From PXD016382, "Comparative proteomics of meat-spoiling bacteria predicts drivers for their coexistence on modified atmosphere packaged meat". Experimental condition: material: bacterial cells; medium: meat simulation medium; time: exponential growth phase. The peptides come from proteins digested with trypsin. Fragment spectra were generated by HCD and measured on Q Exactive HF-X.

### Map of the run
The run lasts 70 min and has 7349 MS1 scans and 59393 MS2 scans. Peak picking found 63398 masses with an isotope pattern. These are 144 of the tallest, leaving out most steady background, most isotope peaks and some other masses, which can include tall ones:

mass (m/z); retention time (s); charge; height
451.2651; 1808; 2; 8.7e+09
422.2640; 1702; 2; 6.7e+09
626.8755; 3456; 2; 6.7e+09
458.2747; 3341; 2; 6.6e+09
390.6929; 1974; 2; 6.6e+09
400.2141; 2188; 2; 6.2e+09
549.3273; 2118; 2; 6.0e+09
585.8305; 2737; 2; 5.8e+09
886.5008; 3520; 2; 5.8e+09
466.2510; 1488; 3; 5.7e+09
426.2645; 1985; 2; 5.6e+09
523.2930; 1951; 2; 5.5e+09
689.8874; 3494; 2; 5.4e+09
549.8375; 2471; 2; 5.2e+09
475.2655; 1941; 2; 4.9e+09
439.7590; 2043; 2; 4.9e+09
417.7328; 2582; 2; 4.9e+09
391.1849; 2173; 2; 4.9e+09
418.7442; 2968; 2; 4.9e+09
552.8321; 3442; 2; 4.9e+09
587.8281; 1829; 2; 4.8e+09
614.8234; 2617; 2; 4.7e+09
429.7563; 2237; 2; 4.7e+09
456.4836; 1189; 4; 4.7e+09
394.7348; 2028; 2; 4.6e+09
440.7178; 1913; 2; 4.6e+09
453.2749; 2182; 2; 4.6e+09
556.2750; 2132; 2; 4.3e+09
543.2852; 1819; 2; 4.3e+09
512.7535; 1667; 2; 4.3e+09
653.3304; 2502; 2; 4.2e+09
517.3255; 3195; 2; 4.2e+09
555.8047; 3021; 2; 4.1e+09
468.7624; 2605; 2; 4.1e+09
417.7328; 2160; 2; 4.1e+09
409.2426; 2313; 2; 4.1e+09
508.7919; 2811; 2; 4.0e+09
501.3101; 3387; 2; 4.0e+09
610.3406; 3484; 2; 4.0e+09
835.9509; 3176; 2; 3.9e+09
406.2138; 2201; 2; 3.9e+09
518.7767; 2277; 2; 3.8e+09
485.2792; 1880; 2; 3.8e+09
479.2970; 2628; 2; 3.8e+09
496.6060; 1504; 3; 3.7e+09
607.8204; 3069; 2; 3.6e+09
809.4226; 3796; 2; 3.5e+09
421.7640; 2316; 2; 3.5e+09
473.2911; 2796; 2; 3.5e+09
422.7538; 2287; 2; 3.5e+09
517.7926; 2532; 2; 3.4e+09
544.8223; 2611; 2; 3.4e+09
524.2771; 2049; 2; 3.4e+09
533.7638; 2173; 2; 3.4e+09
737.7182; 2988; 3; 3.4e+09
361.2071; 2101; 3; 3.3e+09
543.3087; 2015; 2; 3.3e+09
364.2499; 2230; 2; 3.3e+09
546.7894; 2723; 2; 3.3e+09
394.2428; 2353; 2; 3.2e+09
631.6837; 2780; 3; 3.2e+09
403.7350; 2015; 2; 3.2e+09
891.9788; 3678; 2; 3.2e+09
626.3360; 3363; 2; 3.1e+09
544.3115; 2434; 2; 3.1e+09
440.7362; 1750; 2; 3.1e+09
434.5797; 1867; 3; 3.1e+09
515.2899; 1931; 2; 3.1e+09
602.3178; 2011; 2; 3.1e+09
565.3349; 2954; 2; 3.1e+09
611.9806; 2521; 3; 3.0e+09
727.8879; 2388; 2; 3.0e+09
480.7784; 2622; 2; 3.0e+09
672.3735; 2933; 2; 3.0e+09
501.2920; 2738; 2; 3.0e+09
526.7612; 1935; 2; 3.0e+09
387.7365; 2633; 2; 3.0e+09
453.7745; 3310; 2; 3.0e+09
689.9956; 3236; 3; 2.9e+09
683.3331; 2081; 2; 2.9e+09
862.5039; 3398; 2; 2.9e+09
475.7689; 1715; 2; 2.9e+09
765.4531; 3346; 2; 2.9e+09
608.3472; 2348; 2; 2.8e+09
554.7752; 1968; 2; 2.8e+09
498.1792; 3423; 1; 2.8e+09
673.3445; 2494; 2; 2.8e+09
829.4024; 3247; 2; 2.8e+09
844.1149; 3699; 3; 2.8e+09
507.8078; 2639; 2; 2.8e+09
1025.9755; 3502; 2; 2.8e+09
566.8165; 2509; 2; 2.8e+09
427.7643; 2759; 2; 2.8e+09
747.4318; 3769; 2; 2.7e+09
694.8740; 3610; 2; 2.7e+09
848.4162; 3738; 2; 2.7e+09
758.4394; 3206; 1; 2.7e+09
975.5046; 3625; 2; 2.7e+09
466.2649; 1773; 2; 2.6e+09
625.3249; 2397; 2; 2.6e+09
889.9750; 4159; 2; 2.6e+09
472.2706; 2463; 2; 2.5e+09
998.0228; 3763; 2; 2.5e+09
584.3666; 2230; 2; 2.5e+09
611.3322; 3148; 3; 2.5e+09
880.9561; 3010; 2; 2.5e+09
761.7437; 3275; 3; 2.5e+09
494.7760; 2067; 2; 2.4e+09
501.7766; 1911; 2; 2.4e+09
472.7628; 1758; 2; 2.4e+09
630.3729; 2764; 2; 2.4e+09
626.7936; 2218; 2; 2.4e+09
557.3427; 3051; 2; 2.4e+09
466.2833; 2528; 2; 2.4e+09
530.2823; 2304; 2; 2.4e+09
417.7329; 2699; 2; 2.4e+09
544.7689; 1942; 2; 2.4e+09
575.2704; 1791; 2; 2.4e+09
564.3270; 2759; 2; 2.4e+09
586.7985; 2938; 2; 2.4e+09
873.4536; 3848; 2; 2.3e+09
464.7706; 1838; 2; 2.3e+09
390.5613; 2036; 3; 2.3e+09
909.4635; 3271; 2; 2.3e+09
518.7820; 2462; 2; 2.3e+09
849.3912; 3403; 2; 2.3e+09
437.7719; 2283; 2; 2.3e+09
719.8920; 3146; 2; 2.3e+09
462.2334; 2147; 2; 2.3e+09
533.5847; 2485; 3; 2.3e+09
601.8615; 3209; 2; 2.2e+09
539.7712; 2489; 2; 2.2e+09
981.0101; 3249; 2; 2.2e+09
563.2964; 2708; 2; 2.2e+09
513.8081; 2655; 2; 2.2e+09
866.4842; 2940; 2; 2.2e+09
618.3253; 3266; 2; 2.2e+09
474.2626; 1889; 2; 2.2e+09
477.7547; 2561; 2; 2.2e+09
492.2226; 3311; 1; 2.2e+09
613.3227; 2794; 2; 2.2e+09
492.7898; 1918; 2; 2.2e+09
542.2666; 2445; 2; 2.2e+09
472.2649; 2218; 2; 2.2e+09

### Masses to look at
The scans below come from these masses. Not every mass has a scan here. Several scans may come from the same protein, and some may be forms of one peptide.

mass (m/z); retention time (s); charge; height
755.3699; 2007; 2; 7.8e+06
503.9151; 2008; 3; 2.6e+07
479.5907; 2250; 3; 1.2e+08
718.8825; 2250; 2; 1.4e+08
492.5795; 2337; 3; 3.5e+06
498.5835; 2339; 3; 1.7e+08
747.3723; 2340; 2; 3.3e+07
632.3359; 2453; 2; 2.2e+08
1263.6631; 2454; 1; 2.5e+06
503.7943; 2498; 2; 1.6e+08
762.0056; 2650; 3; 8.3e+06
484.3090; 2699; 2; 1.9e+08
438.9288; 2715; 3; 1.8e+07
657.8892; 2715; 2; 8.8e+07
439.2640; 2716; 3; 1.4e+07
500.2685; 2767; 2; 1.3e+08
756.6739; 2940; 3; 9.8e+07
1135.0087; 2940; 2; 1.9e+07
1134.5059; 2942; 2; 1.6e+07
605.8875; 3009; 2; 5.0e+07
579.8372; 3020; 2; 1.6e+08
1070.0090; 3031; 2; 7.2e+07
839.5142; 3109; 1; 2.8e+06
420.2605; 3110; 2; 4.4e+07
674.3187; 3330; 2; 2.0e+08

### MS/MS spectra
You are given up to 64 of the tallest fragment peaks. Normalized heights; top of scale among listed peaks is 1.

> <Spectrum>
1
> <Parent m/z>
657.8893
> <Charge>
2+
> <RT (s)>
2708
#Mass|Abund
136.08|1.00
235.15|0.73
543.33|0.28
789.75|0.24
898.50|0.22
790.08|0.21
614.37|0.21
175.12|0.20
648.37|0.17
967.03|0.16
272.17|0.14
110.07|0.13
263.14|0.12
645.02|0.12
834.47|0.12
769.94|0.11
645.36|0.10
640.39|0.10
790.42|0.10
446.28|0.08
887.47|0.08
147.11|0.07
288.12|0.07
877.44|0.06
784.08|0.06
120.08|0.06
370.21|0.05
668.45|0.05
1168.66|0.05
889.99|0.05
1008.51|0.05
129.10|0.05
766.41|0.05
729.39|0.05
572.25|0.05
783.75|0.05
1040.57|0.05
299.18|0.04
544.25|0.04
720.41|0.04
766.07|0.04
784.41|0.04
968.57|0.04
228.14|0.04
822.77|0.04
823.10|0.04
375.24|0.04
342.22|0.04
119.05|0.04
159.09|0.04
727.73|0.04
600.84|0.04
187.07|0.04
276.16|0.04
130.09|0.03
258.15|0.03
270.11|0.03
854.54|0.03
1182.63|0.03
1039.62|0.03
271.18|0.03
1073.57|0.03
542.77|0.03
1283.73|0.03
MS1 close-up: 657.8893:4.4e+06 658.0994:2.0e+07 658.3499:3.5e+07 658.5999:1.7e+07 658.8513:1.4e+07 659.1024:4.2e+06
Candidate sequences:
  RLILTAWNAEK (very likely)
Protein: Thymidylate synthase (thyA, A0ABP2BAF6)
Labelled peaks: 147.11 = y1 | 276.16 = y2 | 668.45 = b6 | 854.54 = b7 | 968.57 = b8 | 1039.62 = b9 | 1168.66 = b10 | 129.10 = y1-H2O | 130.09 = y1-NH3 | 258.15 = y2-H2O | 159.09 = W immonium

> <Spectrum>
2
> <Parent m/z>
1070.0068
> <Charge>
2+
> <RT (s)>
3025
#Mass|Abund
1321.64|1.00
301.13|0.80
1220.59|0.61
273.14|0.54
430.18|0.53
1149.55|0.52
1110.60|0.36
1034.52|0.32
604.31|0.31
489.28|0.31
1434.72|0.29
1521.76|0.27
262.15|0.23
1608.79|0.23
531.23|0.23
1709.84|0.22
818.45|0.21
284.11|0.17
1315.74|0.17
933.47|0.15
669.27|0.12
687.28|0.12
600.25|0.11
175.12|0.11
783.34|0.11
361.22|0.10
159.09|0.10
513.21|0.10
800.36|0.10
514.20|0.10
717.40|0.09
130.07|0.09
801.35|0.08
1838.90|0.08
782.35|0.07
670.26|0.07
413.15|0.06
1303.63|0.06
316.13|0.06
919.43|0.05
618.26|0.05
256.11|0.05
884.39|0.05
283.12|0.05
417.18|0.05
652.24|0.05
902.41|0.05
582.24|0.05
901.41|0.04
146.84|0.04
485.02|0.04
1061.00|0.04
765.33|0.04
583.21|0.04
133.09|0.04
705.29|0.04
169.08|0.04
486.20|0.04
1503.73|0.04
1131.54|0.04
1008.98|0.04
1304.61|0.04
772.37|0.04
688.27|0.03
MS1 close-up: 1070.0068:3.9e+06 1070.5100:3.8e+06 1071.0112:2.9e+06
Candidate sequences:
  NWETSSLTADTDTIDQVSR (near certain)
Protein: Thymidylate synthase (thyA, A0ABP2BAF6)
Labelled peaks: 175.12 = y1 | 262.15 = y2 | 361.22 = y3 | 489.28 = y4 | 604.31 = y5 | 717.40 = y6 | 818.45 = y7 | 933.47 = y8 | 1034.52 = y9 | 1149.55 = y10 | 1220.59 = y11 | 1321.64 = y12 | 1434.72 = y13 | 1521.76 = y14 | 1608.79 = y15 | 1709.84 = y16 | 1838.90 = y17 | 301.13 = b2 | 430.18 = b3 | 531.23 = b4 | 618.26 = b5 | 705.29 = b6 | 919.43 = b8 | 1131.54 = y10-H2O | 1303.63 = y12-H2O | 1304.61 = y12-NH3 | 283.12 = b2-H2O | 284.11 = b2-NH3 | 413.15 = b3-NH3 | 513.21 = b4-H2O | 514.20 = b4-NH3 | 600.25 = b5-H2O | 687.28 = b6-H2O | 688.27 = b6-NH3 | 800.36 = b7-H2O | 801.35 = b7-NH3 | 901.41 = b8-H2O | 902.41 = b8-NH3 | 273.14 = a2 | 1061.00 = parent-H2O++ | 316.13 = WE internal | 417.18 = WET internal | 159.09 = W immonium

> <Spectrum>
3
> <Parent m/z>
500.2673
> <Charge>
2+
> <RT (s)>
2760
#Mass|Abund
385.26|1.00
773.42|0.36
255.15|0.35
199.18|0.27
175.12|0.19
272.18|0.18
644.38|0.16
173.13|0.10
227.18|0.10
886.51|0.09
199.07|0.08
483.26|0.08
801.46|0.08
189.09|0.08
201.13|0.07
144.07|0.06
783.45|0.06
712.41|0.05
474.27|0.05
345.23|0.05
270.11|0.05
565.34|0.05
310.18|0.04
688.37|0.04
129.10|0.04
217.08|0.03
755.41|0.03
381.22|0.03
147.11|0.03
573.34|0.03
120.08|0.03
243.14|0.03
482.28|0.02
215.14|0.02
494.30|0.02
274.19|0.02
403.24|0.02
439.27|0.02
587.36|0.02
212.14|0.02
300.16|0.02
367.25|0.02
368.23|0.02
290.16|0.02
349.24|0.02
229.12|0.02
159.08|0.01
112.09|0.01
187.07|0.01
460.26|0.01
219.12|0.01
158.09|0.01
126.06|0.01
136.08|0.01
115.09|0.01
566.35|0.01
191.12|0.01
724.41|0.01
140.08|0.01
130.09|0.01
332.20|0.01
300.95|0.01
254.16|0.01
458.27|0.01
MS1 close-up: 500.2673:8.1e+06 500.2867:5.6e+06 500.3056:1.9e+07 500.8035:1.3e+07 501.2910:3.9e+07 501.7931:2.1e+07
Candidate sequences:
  DTAFALAYK (very likely)
Protein: Thymidylate synthase (thyA, A0ABP2BAF6)
Labelled peaks: 147.11 = y1 | 310.18 = y2 | 381.22 = y3 | 494.30 = y4 | 565.34 = y5 | 712.41 = y6 | 783.45 = y7 | 217.08 = b2 | 129.10 = y1-H2O | 130.09 = y1-NH3 | 199.07 = b2-H2O | 270.11 = b3-H2O | 189.09 = a2 | 120.08 = F immonium | 136.08 = Y immonium
Another precursor seems to contribute: ILEGLEAVR/2 at m/z 500.30, with 175.12 = y1 | 227.18 = b2 | 274.19 = y2 | 345.23 = y3 | 474.27 = y4 | 587.36 = y5 | 644.38 = y6 | 773.42 = y7 | 886.51 = y8

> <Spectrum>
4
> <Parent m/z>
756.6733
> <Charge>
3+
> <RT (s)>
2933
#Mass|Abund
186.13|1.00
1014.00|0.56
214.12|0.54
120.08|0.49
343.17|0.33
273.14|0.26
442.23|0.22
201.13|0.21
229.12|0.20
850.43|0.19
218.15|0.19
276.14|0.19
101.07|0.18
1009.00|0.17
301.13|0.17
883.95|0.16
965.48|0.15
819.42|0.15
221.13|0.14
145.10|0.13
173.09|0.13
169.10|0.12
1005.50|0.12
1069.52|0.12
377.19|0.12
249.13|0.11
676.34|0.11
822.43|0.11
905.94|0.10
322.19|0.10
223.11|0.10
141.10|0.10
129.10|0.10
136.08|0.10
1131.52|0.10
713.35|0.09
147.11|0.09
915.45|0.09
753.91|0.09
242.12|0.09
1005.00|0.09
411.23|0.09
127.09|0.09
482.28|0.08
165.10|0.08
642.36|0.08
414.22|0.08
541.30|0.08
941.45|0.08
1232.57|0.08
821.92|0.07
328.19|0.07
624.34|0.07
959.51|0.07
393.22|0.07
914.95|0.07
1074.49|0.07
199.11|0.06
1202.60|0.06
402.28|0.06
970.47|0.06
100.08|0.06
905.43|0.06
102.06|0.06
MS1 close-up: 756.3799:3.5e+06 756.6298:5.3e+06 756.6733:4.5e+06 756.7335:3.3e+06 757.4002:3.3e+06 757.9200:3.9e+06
Candidate sequences:
  NWIESDQYTGPDMTNFGHR (very likely)
Protein: Thymidylate synthase (thyA, A0ABP2BAF6)
Labelled peaks: 1074.49 = y9 | 1131.52 = y10 | 1232.57 = y11 | 301.13 = b2 | 414.22 = b3 | 713.35 = y6-H2O | 273.14 = a2 | 101.07 = Q immonium | 102.06 = E immonium | 120.08 = F immonium | 136.08 = Y immonium

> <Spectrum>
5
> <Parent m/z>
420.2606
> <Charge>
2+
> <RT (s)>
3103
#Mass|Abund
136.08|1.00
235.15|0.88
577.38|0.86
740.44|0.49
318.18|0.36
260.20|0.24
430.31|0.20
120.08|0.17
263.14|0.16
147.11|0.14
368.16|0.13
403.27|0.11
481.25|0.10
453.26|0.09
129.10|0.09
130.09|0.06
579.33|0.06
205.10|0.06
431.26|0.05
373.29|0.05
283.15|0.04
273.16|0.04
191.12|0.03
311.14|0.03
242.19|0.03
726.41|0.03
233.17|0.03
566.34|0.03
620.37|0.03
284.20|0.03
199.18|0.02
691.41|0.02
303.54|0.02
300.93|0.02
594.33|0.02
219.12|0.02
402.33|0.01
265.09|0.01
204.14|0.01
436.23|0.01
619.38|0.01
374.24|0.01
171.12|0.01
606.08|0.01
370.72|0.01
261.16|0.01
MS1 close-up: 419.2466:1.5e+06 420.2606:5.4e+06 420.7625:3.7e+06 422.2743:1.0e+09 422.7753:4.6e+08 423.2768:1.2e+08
Candidate sequences:
  VYFGLIK (near certain)
Protein: Thymidylate synthase (thyA, A0ABP2BAF6)
Labelled peaks: 147.11 = y1 | 260.20 = y2 | 373.29 = y3 | 430.31 = y4 | 577.38 = y5 | 740.44 = y6 | 370.72 = y6++ | 263.14 = b2 | 129.10 = y1-H2O | 130.09 = y1-NH3 | 242.19 = y2-H2O | 235.15 = a2 | 171.12 = GL internal | 205.10 = FG internal | 283.15 = YF-CO internal | 284.20 = GLI internal | 311.14 = YF internal | 318.18 = FGL internal | 368.16 = YFG internal | 481.25 = YFGL internal | 120.08 = F immonium | 136.08 = Y immonium

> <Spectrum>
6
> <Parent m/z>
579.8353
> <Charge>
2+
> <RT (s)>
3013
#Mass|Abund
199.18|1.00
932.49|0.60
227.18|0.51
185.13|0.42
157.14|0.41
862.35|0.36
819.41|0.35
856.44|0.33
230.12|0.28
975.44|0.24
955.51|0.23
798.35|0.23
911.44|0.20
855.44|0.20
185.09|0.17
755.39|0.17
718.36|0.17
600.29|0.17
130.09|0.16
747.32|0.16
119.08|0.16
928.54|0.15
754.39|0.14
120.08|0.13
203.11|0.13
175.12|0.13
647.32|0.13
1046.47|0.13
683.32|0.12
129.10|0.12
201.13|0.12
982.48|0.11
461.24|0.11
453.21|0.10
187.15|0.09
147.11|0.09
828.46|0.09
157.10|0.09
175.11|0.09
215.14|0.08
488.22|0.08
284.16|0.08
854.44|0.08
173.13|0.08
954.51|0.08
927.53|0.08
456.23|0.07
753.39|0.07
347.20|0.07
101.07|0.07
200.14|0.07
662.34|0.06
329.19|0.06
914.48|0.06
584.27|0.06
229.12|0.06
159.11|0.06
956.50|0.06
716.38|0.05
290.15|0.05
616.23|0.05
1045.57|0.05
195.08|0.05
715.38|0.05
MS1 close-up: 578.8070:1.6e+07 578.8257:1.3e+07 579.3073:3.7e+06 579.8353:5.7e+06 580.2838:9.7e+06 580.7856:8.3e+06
Candidate sequences:
  LILTAWNAEK (near certain)
Protein: Thymidylate synthase (thyA, A0ABP2BAF6)
Labelled peaks: 147.11 = y1 | 347.20 = y3 | 461.24 = y4 | 647.32 = y5 | 718.36 = y6 | 819.41 = y7 | 932.49 = y8 | 227.18 = b2 | 129.10 = y1-H2O | 130.09 = y1-NH3 | 329.19 = y3-H2O | 914.48 = y8-H2O | 199.18 = a2
Another precursor seems to contribute: LALDM[Oxidation]FYDR/2 at m/z 580.28, with 185.13 = b2 | 290.15 = y2 | 453.21 = y3 | 600.29 = y4 | 747.32 = y5 | 862.35 = y6 | 975.44 = y7

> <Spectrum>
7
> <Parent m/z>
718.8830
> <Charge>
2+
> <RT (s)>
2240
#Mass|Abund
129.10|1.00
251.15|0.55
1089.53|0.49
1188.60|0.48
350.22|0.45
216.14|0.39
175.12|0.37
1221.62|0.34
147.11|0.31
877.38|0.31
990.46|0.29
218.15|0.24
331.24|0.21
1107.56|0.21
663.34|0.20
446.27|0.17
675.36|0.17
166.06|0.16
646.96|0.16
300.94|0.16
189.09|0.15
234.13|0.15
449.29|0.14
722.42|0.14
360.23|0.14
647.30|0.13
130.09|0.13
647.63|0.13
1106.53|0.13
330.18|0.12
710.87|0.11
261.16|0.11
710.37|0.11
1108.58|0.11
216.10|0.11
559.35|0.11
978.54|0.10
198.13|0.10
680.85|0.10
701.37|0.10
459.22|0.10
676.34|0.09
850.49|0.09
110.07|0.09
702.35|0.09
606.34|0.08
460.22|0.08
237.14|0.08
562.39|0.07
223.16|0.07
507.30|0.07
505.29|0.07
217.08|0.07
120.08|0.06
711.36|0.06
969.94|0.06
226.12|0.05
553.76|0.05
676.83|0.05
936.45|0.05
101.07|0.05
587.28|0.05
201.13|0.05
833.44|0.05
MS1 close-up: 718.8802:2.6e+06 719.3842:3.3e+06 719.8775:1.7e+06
Candidate sequences:
  SKNEQQYLDLAK (near certain)
Protein: Thymidylate synthase (thyA, A0ABP2BAF6)
Labelled peaks: 147.11 = y1 | 218.15 = y2 | 331.24 = y3 | 446.27 = y4 | 559.35 = y5 | 722.42 = y6 | 850.49 = y7 | 978.54 = y8 | 1221.62 = y10 | 675.36 = y11++ | 216.14 = b2 | 330.18 = b3 | 459.22 = b4 | 587.28 = b5 | 1106.53 = b9 | 553.76 = b9++ | 129.10 = y1-H2O | 130.09 = y1-NH3 | 201.13 = y2-NH3 | 833.44 = y7-NH3 | 198.13 = b2-H2O | 710.37 = parent-NH3++ | 101.07 = Q immonium | 710.87 = parent-NH3++ iso1
Another precursor seems to contribute: IHVVLGNDETGER/2 at m/z 719.88, with 175.12 = y1 | 251.15 = b2 | 350.22 = b3 | 449.29 = b4 | 877.38 = y8 | 990.46 = y9 | 1089.53 = y10 | 1188.60 = y11

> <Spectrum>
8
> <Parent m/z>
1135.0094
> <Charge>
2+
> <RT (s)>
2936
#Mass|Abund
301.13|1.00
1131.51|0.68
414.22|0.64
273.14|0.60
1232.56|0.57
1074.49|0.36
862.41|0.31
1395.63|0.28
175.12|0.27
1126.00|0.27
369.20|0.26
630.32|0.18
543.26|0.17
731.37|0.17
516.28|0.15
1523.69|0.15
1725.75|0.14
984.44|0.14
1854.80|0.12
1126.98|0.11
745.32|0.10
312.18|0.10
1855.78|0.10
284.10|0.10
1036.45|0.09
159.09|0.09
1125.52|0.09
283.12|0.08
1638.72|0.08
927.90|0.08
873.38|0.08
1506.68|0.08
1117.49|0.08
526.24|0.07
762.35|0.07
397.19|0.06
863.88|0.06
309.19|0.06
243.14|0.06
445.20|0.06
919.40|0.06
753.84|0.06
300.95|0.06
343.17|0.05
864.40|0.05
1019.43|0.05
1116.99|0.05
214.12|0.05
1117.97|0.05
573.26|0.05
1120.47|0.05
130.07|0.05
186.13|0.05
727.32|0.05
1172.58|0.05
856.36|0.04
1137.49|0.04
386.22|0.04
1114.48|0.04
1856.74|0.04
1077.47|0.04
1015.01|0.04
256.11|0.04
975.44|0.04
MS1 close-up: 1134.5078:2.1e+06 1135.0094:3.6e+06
Candidate sequences:
  NWIESDQYTGPDMTNFGHR with an M+1 precursor (near certain)
Protein: Thymidylate synthase (thyA, A0ABP2BAF6)
Labelled peaks: 175.12 = y1 | 312.18 = y2 | 369.20 = y3 | 516.28 = y4 | 630.32 = y5 | 731.37 = y6 | 862.41 = y7 | 1074.49 = y9 | 1131.51 = y10 | 1232.56 = y11 | 1395.63 = y12 | 1523.69 = y13 | 762.35 = y13++ | 1638.72 = y14 | 1725.75 = y15 | 1854.80 = y16 | 927.90 = y16++ | 984.44 = y17++ | 1077.47 = y18++ | 301.13 = b2 | 414.22 = b3 | 543.26 = b4 | 745.32 = b6 | 873.38 = b7 | 1036.45 = b8 | 1137.49 = b9 | 1114.48 = y10-NH3 | 753.84 = y13-NH3++ | 975.44 = y17-H2O++ | 283.12 = b2-H2O | 284.10 = b2-NH3 | 397.19 = b3-NH3 | 526.24 = b4-NH3 | 727.32 = b6-H2O | 856.36 = b7-NH3 | 1019.43 = b8-NH3 | 1120.47 = b9-NH3 | 273.14 = a2 | 386.22 = a3 | 1126.00 = parent-NH3++ | 243.14 = IE internal | 445.20 = IESD internal | 159.09 = W immonium

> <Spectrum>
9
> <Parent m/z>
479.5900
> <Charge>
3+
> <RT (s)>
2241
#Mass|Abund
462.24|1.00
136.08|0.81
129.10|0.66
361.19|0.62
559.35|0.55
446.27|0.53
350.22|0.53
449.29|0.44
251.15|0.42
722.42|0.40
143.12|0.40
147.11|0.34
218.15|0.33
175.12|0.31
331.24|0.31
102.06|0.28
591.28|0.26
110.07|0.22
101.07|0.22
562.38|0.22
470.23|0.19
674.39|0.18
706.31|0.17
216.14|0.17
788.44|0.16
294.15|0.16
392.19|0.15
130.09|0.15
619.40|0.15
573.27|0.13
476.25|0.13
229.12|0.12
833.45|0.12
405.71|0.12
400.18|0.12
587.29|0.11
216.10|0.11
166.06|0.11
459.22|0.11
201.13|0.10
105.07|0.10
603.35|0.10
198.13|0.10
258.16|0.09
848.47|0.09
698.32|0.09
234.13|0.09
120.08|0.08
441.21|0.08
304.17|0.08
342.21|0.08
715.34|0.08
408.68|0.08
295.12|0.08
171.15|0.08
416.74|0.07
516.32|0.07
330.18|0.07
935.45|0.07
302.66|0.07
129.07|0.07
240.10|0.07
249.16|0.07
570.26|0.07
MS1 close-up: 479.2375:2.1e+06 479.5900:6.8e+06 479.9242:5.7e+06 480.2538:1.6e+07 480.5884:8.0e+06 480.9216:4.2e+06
Same neutral mass as scan 7, in a different charge state and at about the same time. The peaks in common include scan 7's b4, b5, y1, y2, y3, y4, y5 and y6.
Candidate sequences:
  SKNEQQYLDLAK (near certain)
Protein: Thymidylate synthase (thyA, A0ABP2BAF6)
Labelled peaks: 147.11 = y1 | 218.15 = y2 | 331.24 = y3 | 446.27 = y4 | 559.35 = y5 | 722.42 = y6 | 216.14 = b2 | 330.18 = b3 | 459.22 = b4 | 587.29 = b5 | 294.15 = b5++ | 129.10 = y1-H2O | 130.09 = y1-NH3 | 201.13 = y2-NH3 | 833.45 = y7-NH3 | 416.74 = y7-H2O++ | 198.13 = b2-H2O | 441.21 = b4-H2O | 570.26 = b5-NH3 | 698.32 = b6-NH3 | 342.21 = LDL internal | 392.19 = YLD internal | 101.07 = Q immonium | 102.06 = E immonium | 136.08 = Y immonium
Another precursor seems to contribute: IHVVLGNDETGER/3 at m/z 480.25, with 175.12 = y1 | 251.15 = b2 | 304.17 = y2 | 350.22 = b3 | 361.19 = y3 | 449.29 = b4 | 462.24 = y4 | 562.38 = b5 | 591.28 = y5 | 619.40 = b6 | 706.31 = y6 | 848.47 = b8

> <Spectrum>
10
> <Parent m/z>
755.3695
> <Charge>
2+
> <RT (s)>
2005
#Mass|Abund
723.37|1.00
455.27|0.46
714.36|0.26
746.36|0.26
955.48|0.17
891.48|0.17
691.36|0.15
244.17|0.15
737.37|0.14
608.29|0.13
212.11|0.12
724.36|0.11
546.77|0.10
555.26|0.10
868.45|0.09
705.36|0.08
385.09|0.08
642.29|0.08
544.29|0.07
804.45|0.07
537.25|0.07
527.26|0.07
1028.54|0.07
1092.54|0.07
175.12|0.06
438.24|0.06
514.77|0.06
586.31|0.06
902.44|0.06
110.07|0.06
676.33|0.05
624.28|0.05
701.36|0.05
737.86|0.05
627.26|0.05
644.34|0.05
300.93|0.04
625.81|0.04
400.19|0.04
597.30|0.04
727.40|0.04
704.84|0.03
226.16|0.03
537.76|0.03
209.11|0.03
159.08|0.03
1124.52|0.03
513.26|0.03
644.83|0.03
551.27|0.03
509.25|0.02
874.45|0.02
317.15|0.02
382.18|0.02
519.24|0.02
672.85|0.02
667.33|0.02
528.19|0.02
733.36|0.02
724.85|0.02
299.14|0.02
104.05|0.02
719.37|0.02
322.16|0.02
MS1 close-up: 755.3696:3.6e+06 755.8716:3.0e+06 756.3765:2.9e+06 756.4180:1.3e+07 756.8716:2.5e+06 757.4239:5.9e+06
Candidate sequences:
  TGTGTHSLFGTQM[Oxidation]R (near certain)
Protein: Thymidylate synthase (thyA, A0ABP2BAF6)
Labelled peaks: 175.12 = y1 | 322.16 = y2 | 551.27 = y4 | 608.29 = y5 | 868.45 = y7 | 955.48 = y8 | 1092.54 = y9 | 546.77 = y9++ | 597.30 = y10++ | 625.81 = y11++ | 676.33 = y12++ | 704.84 = y13++ | 159.08 = b2 | 317.15 = b4 | 555.26 = b6 | 642.29 = b7 | 902.44 = b9 | 544.29 = y5-CH4SO | 691.36 = y6-CH4SO | 804.45 = y7-CH4SO | 891.48 = y8-CH4SO | 1028.54 = y9-CH4SO | 514.77 = y9-CH4SO++ | 537.76 = y9-H2O++ | 667.33 = y12-H2O++ | 672.85 = y13-CH4SO++ | 299.14 = b4-H2O | 400.19 = b5-H2O | 537.25 = b6-H2O | 624.28 = b7-H2O | 737.37 = b8-H2O | 527.26 = a6 | 874.45 = a9 | 723.37 = parent-CH4SO++ | 746.36 = parent-H2O++ | 104.05 = M immonium | 110.07 = H immonium

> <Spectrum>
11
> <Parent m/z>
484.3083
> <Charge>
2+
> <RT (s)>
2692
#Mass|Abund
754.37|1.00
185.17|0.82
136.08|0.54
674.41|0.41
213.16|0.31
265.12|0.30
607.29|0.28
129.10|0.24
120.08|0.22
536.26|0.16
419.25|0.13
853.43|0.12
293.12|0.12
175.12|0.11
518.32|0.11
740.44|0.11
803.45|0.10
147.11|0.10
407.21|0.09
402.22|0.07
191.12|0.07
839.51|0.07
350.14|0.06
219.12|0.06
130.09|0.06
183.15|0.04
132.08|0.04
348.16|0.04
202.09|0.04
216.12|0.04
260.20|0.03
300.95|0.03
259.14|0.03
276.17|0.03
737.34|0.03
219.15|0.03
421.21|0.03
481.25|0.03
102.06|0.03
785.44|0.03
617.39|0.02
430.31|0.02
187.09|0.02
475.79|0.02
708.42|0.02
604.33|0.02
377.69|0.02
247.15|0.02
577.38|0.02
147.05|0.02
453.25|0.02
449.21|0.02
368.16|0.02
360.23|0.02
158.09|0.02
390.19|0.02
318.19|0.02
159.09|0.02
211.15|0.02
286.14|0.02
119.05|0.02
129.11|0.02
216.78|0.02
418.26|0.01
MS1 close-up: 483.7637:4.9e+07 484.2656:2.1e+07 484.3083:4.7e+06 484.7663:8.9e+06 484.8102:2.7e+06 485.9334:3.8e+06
Compared with scan 5, this peptide measures about 128.10 Da heavier. Shared peaks include scan 5's y1, y2, y4, y5 and y6.
Candidate sequences:
  KVYFGLIK (near certain)
Protein: Thymidylate synthase (thyA, A0ABP2BAF6)
Labelled peaks: 147.11 = y1 | 260.20 = y2 | 430.31 = y4 | 577.38 = y5 | 740.44 = y6 | 839.51 = y7 | 708.42 = b6 | 129.10 = y1-H2O | 130.09 = y1-NH3 | 211.15 = b2-NH3 | 475.79 = parent-NH3++ | 120.08 = F immonium | 136.08 = Y immonium

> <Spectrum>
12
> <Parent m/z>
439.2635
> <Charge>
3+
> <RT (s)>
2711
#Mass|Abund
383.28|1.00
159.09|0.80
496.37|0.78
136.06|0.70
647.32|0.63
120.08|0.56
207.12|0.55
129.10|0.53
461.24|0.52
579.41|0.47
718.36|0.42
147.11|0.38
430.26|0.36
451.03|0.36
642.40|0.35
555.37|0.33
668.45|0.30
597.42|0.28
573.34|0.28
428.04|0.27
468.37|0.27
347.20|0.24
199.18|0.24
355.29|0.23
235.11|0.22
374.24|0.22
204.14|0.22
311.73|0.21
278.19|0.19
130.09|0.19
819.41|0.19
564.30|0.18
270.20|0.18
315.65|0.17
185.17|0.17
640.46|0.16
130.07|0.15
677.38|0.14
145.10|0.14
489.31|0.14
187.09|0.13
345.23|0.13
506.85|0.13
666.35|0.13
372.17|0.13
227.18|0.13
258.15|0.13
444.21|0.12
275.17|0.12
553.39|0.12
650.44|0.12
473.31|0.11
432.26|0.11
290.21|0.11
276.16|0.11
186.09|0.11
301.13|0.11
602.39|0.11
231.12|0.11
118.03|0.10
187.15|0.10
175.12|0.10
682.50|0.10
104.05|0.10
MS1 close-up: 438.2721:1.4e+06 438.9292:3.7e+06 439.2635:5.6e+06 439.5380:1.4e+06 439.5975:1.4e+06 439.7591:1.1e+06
Candidate sequences:
  RLILTAWNAEK with an M+1 precursor (near certain)
Protein: Thymidylate synthase (thyA, A0ABP2BAF6)
Labelled peaks: 147.11 = y1 | 276.16 = y2 | 347.20 = y3 | 461.24 = y4 | 647.32 = y5 | 718.36 = y6 | 819.41 = y7 | 270.20 = b2 | 383.28 = b3 | 496.37 = b4 | 597.42 = b5 | 668.45 = b6 | 129.10 = y1-H2O | 130.09 = y1-NH3 | 444.21 = y4-NH3 | 315.65 = y5-NH3++ | 579.41 = b5-H2O | 290.21 = b5-H2O++ | 650.44 = b6-H2O | 355.29 = a3 | 468.37 = a4 | 640.46 = a6 | 186.09 = NA internal | 199.18 = LI-CO internal | 227.18 = LI internal | 301.13 = WN internal | 372.17 = AWN internal | 159.09 = W immonium

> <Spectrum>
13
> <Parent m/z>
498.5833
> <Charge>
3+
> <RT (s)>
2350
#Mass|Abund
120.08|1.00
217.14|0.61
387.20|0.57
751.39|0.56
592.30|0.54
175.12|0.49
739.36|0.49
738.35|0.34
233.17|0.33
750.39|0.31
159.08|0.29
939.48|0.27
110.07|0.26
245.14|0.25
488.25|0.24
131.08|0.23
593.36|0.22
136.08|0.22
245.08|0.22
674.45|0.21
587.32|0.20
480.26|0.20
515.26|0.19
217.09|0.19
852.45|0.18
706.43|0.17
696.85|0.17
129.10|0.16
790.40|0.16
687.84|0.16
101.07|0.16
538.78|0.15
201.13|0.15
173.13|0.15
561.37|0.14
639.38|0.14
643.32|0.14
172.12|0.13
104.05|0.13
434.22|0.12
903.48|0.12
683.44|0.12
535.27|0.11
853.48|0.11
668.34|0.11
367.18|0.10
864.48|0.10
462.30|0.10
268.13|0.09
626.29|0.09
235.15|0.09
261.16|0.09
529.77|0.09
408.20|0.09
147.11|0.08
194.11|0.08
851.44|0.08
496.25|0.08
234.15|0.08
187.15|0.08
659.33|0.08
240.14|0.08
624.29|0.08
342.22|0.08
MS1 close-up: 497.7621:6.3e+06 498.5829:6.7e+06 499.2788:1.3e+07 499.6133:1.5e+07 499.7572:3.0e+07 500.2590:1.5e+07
Relative to scan 10, this peptide measures about 16.00 Da lighter. Shared peaks include scan 10's b2 and y1. Shifted by that mass, divided by the ion's charge: scan 10's y4 to 535.27, y5 to 592.30, y7 to 852.45, y8 to 939.48, y9++ to 538.78.
Candidate sequences:
  TGTGTHSLFGTQMR (near certain)
Protein: Thymidylate synthase (thyA, A0ABP2BAF6)
Labelled peaks: 175.12 = y1 | 434.22 = y3 | 535.27 = y4 | 592.30 = y5 | 739.36 = y6 | 852.45 = y7 | 939.48 = y8 | 538.78 = y9++ | 668.34 = y12++ | 696.85 = y13++ | 159.08 = b2 | 529.77 = y9-H2O++ | 659.33 = y12-H2O++ | 687.84 = y13-H2O++ | 131.08 = a2 | 101.07 = Q immonium | 104.05 = M immonium | 110.07 = H immonium | 120.08 = F immonium
Another precursor seems to contribute: MLYVSPER/2 at m/z 497.76, with 245.14 = b2 | 408.20 = b3 | 488.25 = y4 | 587.32 = y5 | 750.39 = y6

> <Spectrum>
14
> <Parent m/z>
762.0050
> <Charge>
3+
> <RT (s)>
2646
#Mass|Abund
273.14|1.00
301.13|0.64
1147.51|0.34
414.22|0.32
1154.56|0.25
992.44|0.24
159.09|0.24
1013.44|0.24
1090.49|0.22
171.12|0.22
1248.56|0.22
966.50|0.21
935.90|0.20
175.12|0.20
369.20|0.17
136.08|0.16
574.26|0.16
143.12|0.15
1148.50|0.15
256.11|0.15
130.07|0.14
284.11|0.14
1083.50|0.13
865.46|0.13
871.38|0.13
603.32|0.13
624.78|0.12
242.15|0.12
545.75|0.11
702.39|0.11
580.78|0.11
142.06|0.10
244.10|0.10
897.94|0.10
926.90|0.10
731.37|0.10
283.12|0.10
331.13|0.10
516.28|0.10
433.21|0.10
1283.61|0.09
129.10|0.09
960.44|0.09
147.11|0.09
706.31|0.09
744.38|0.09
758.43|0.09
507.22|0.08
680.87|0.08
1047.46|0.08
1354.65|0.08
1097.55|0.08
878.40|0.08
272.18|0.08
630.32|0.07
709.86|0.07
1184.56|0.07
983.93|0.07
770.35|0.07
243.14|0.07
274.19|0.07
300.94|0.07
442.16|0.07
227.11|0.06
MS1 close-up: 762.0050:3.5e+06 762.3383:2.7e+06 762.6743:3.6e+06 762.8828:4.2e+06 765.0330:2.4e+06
Relative to scan 4, the neutral mass is about 16.00 Da heavier. Recurring here: that scan's b2 and b3. Shifted by that mass: scan 4's y9 to 1090.49, y10 to 1147.51, y11 to 1248.56.
Candidate sequences:
  NWIESDQYTGPDM[Oxidation]TNFGHR (near certain)
Protein: Thymidylate synthase (thyA, A0ABP2BAF6)
Labelled peaks: 175.12 = y1 | 369.20 = y3 | 516.28 = y4 | 630.32 = y5 | 731.37 = y6 | 878.40 = y7 | 1090.49 = y9 | 545.75 = y9++ | 1147.51 = y10 | 574.26 = y10++ | 1248.56 = y11 | 624.78 = y11++ | 706.31 = y12++ | 770.35 = y13++ | 871.38 = y15++ | 935.90 = y16++ | 992.44 = y17++ | 301.13 = b2 | 414.22 = b3 | 1184.56 = y11-CH4SO | 926.90 = y16-H2O++ | 960.44 = y17-CH4SO++ | 983.93 = y17-NH3++ | 283.12 = b2-H2O | 284.11 = b2-NH3 | 273.14 = a2 | 243.14 = IE internal | 244.10 = DQ internal | 331.13 = SDQ internal | 136.08 = Y immonium | 159.09 = W immonium
Another precursor seems to contribute: VAAEGMTYVAVDGNK/2 at m/z 762.88, with 147.11 = y1 | 171.12 = b2 | 242.15 = b3 | 433.21 = y4 | 603.32 = y6 | 702.39 = y7 | 865.46 = y8 | 966.50 = y9 | 1097.55 = y10 | 1154.56 = y11 | 1283.61 = y12 | 1354.65 = y13

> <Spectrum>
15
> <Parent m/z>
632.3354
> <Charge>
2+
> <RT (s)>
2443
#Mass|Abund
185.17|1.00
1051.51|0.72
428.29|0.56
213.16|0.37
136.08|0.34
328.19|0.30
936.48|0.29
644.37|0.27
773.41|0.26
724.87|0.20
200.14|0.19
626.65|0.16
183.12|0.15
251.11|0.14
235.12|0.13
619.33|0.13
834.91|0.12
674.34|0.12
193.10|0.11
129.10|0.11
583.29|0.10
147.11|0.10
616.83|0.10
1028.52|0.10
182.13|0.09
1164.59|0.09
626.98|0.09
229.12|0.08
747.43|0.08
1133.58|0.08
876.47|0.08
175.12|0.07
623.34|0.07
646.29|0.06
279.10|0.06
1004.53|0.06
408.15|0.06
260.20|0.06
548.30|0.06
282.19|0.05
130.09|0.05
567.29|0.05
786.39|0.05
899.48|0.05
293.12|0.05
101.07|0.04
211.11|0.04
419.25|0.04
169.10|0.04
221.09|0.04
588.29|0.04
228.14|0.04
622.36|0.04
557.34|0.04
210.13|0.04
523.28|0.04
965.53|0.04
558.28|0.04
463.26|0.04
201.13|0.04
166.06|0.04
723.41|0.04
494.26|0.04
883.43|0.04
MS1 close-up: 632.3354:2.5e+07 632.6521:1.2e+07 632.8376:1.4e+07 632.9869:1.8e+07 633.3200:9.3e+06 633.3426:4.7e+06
Candidate sequences:
  VLDYESEPAIK (near certain)
Protein: Thymidylate synthase (thyA, A0ABP2BAF6)
Labelled peaks: 147.11 = y1 | 260.20 = y2 | 428.29 = y4 | 557.34 = y5 | 644.37 = y6 | 773.41 = y7 | 936.48 = y8 | 1051.51 = y9 | 1164.59 = y10 | 213.16 = b2 | 328.19 = b3 | 129.10 = y1-H2O | 130.09 = y1-NH3 | 185.17 = a2 | 169.10 = PA internal | 201.13 = LD-CO internal | 229.12 = LD internal | 251.11 = DY-CO internal | 279.10 = DY internal | 282.19 = PAI internal | 293.12 = YE internal | 408.15 = DYE internal | 136.08 = Y immonium

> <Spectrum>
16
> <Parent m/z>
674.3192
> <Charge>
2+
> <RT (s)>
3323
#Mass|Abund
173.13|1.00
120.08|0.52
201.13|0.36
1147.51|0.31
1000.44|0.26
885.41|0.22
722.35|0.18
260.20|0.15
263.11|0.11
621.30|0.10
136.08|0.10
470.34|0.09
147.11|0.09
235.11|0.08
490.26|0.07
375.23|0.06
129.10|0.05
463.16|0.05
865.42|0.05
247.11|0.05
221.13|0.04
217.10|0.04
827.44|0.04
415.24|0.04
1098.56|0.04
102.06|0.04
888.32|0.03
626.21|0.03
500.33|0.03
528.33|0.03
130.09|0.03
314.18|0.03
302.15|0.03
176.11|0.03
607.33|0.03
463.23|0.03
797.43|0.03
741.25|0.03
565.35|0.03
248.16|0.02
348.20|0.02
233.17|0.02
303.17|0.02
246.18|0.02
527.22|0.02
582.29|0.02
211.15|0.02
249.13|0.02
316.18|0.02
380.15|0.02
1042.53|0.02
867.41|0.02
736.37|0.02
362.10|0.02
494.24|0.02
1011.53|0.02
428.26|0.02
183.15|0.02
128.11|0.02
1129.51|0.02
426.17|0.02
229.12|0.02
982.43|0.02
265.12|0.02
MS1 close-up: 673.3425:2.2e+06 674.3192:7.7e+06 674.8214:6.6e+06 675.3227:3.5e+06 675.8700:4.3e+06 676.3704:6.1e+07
Candidate sequences:
  SLFDYTMDDIK (near certain)
Protein: Thymidylate synthase (thyA, A0ABP2BAF6)
Labelled peaks: 147.11 = y1 | 260.20 = y2 | 375.23 = y3 | 490.26 = y4 | 621.30 = y5 | 722.35 = y6 | 885.41 = y7 | 1000.44 = y8 | 1147.51 = y9 | 201.13 = b2 | 348.20 = b3 | 463.23 = b4 | 129.10 = y1-H2O | 130.09 = y1-NH3 | 867.41 = y7-H2O | 982.43 = y8-H2O | 1129.51 = y9-H2O | 173.13 = a2 | 229.12 = DI internal | 235.11 = FD-CO internal | 263.11 = FD internal | 265.12 = YT internal | 380.15 = DYT internal | 426.17 = FDY internal | 463.16 = TMDD internal | 527.22 = FDYT internal | 120.08 = F immonium | 136.08 = Y immonium

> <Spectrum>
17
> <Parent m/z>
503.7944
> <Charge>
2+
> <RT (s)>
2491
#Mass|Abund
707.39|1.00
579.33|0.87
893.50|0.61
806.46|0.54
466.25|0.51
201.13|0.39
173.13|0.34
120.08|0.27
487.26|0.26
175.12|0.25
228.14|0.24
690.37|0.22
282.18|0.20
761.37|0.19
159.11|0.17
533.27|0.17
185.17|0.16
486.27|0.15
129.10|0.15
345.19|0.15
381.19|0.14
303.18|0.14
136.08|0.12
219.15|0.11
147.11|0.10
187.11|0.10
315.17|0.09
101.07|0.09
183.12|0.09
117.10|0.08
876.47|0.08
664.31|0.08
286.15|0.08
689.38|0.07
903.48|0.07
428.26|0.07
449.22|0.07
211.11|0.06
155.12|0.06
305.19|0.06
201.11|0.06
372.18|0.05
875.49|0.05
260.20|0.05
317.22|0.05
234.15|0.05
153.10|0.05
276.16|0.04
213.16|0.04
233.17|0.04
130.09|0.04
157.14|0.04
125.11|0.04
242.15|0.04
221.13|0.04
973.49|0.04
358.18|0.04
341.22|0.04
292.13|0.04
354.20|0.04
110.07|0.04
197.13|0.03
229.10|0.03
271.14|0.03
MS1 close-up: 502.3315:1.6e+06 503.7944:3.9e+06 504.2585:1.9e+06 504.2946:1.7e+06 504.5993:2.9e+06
Candidate sequences:
  ISVQLYQR (toss-up)
  LSVQLYQR (toss-up)
The sequence fits with Ile and with Leu.
Protein: Thymidylate synthase (thyA, A0ABP2BAF6)
Labelled peaks for the first candidate: 175.12 = y1 | 303.18 = y2 | 466.25 = y3 | 579.33 = y4 | 707.39 = y5 | 354.20 = y5++ | 806.46 = y6 | 893.50 = y7 | 201.13 = b2 | 428.26 = b4 | 286.15 = y2-NH3 | 449.22 = y3-NH3 | 690.37 = y5-NH3 | 875.49 = y7-H2O | 876.47 = y7-NH3 | 183.12 = b2-H2O | 282.18 = b3-H2O | 173.13 = a2 | 159.11 = SV-CO internal | 187.11 = SV internal | 228.14 = VQ internal | 242.15 = QL internal | 292.13 = YQ internal | 315.17 = SVQ internal | 341.22 = VQL internal | 101.07 = Q immonium | 136.08 = Y immonium

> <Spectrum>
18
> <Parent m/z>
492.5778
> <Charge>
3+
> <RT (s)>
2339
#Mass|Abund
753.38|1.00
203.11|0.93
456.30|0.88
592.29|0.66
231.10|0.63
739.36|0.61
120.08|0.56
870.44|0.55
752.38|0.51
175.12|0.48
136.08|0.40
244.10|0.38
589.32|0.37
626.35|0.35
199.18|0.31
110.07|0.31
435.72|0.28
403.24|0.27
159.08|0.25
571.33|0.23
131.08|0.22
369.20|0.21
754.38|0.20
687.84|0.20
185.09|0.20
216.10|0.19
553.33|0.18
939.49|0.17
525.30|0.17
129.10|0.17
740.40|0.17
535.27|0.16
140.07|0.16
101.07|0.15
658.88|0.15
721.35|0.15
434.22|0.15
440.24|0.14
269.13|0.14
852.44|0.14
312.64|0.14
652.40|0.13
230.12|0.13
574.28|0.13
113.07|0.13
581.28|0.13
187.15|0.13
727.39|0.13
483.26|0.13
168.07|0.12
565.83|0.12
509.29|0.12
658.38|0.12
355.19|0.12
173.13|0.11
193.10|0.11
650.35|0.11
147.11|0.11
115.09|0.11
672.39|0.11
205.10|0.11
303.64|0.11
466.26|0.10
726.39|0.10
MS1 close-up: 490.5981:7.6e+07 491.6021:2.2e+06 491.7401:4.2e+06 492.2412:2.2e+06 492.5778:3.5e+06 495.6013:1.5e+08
Candidate sequences:
  TGTGT[Dehydrated]HSLFGTQMR (toss-up)
  TGT[Dehydrated]GTHSLFGTQMR (toss-up)
Localization is not certain.
Protein: Thymidylate synthase (thyA, A0ABP2BAF6)
Labelled peaks for the first candidate: 175.12 = y1 | 434.22 = y3 | 535.27 = y4 | 592.29 = y5 | 852.44 = y7 | 939.49 = y8 | 687.84 = y13++ | 159.08 = b2 | 269.13 = b6++ | 312.64 = b7++ | 574.28 = y5-H2O | 721.35 = y6-H2O | 303.64 = b7-H2O++ | 131.08 = a2 | 216.10 = GTG internal | 101.07 = Q immonium | 110.07 = H immonium | 120.08 = F immonium

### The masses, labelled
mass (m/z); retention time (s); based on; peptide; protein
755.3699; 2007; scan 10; TGTGTHSLFGTQM[Oxidation]R; thyA
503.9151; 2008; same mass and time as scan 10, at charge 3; TGTGTHSLFGTQM[Oxidation]R; thyA
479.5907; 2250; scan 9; SKNEQQYLDLAK; thyA
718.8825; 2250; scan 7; SKNEQQYLDLAK; thyA
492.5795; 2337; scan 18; TGTGT[Dehydrated]HSLFGTQMR (site uncertain); thyA
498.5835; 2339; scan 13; TGTGTHSLFGTQMR; thyA
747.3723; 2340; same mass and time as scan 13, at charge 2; TGTGTHSLFGTQMR; thyA
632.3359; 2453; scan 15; VLDYESEPAIK; thyA
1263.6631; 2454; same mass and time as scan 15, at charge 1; VLDYESEPAIK; thyA
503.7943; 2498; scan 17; ISVQLYQR (I or L uncertain); thyA
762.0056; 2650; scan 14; NWIESDQYTGPDM[Oxidation]TNFGHR; thyA
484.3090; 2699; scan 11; KVYFGLIK; thyA
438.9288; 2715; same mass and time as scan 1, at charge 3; RLILTAWNAEK; thyA
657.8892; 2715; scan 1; RLILTAWNAEK; thyA
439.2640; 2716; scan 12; RLILTAWNAEK with an M+1 precursor; thyA
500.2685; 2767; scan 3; DTAFALAYK; thyA
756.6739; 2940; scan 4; NWIESDQYTGPDMTNFGHR; thyA
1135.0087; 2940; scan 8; NWIESDQYTGPDMTNFGHR with an M+1 precursor; thyA
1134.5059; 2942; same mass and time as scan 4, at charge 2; NWIESDQYTGPDMTNFGHR; thyA
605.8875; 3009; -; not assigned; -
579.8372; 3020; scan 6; LILTAWNAEK; thyA
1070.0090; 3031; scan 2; NWETSSLTADTDTIDQVSR; thyA
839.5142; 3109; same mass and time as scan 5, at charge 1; VYFGLIK; thyA
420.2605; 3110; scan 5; VYFGLIK; thyA
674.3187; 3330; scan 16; SLFDYTMDDIK; thyA

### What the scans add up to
- Scans 1, 2, 3, 4, 5, 6, 7, 8, 9, 10, 11, 12, 13, 14, 15, 16, 17 and 18: 12 peptides of Thymidylate synthase (thyA, A0ABP2BAF6). These scans cover residues 13-24, 37-50, 64-71, 102-120, 124-132, 165-183, 196-206, 228-235 and 307-328 of its 333 residues.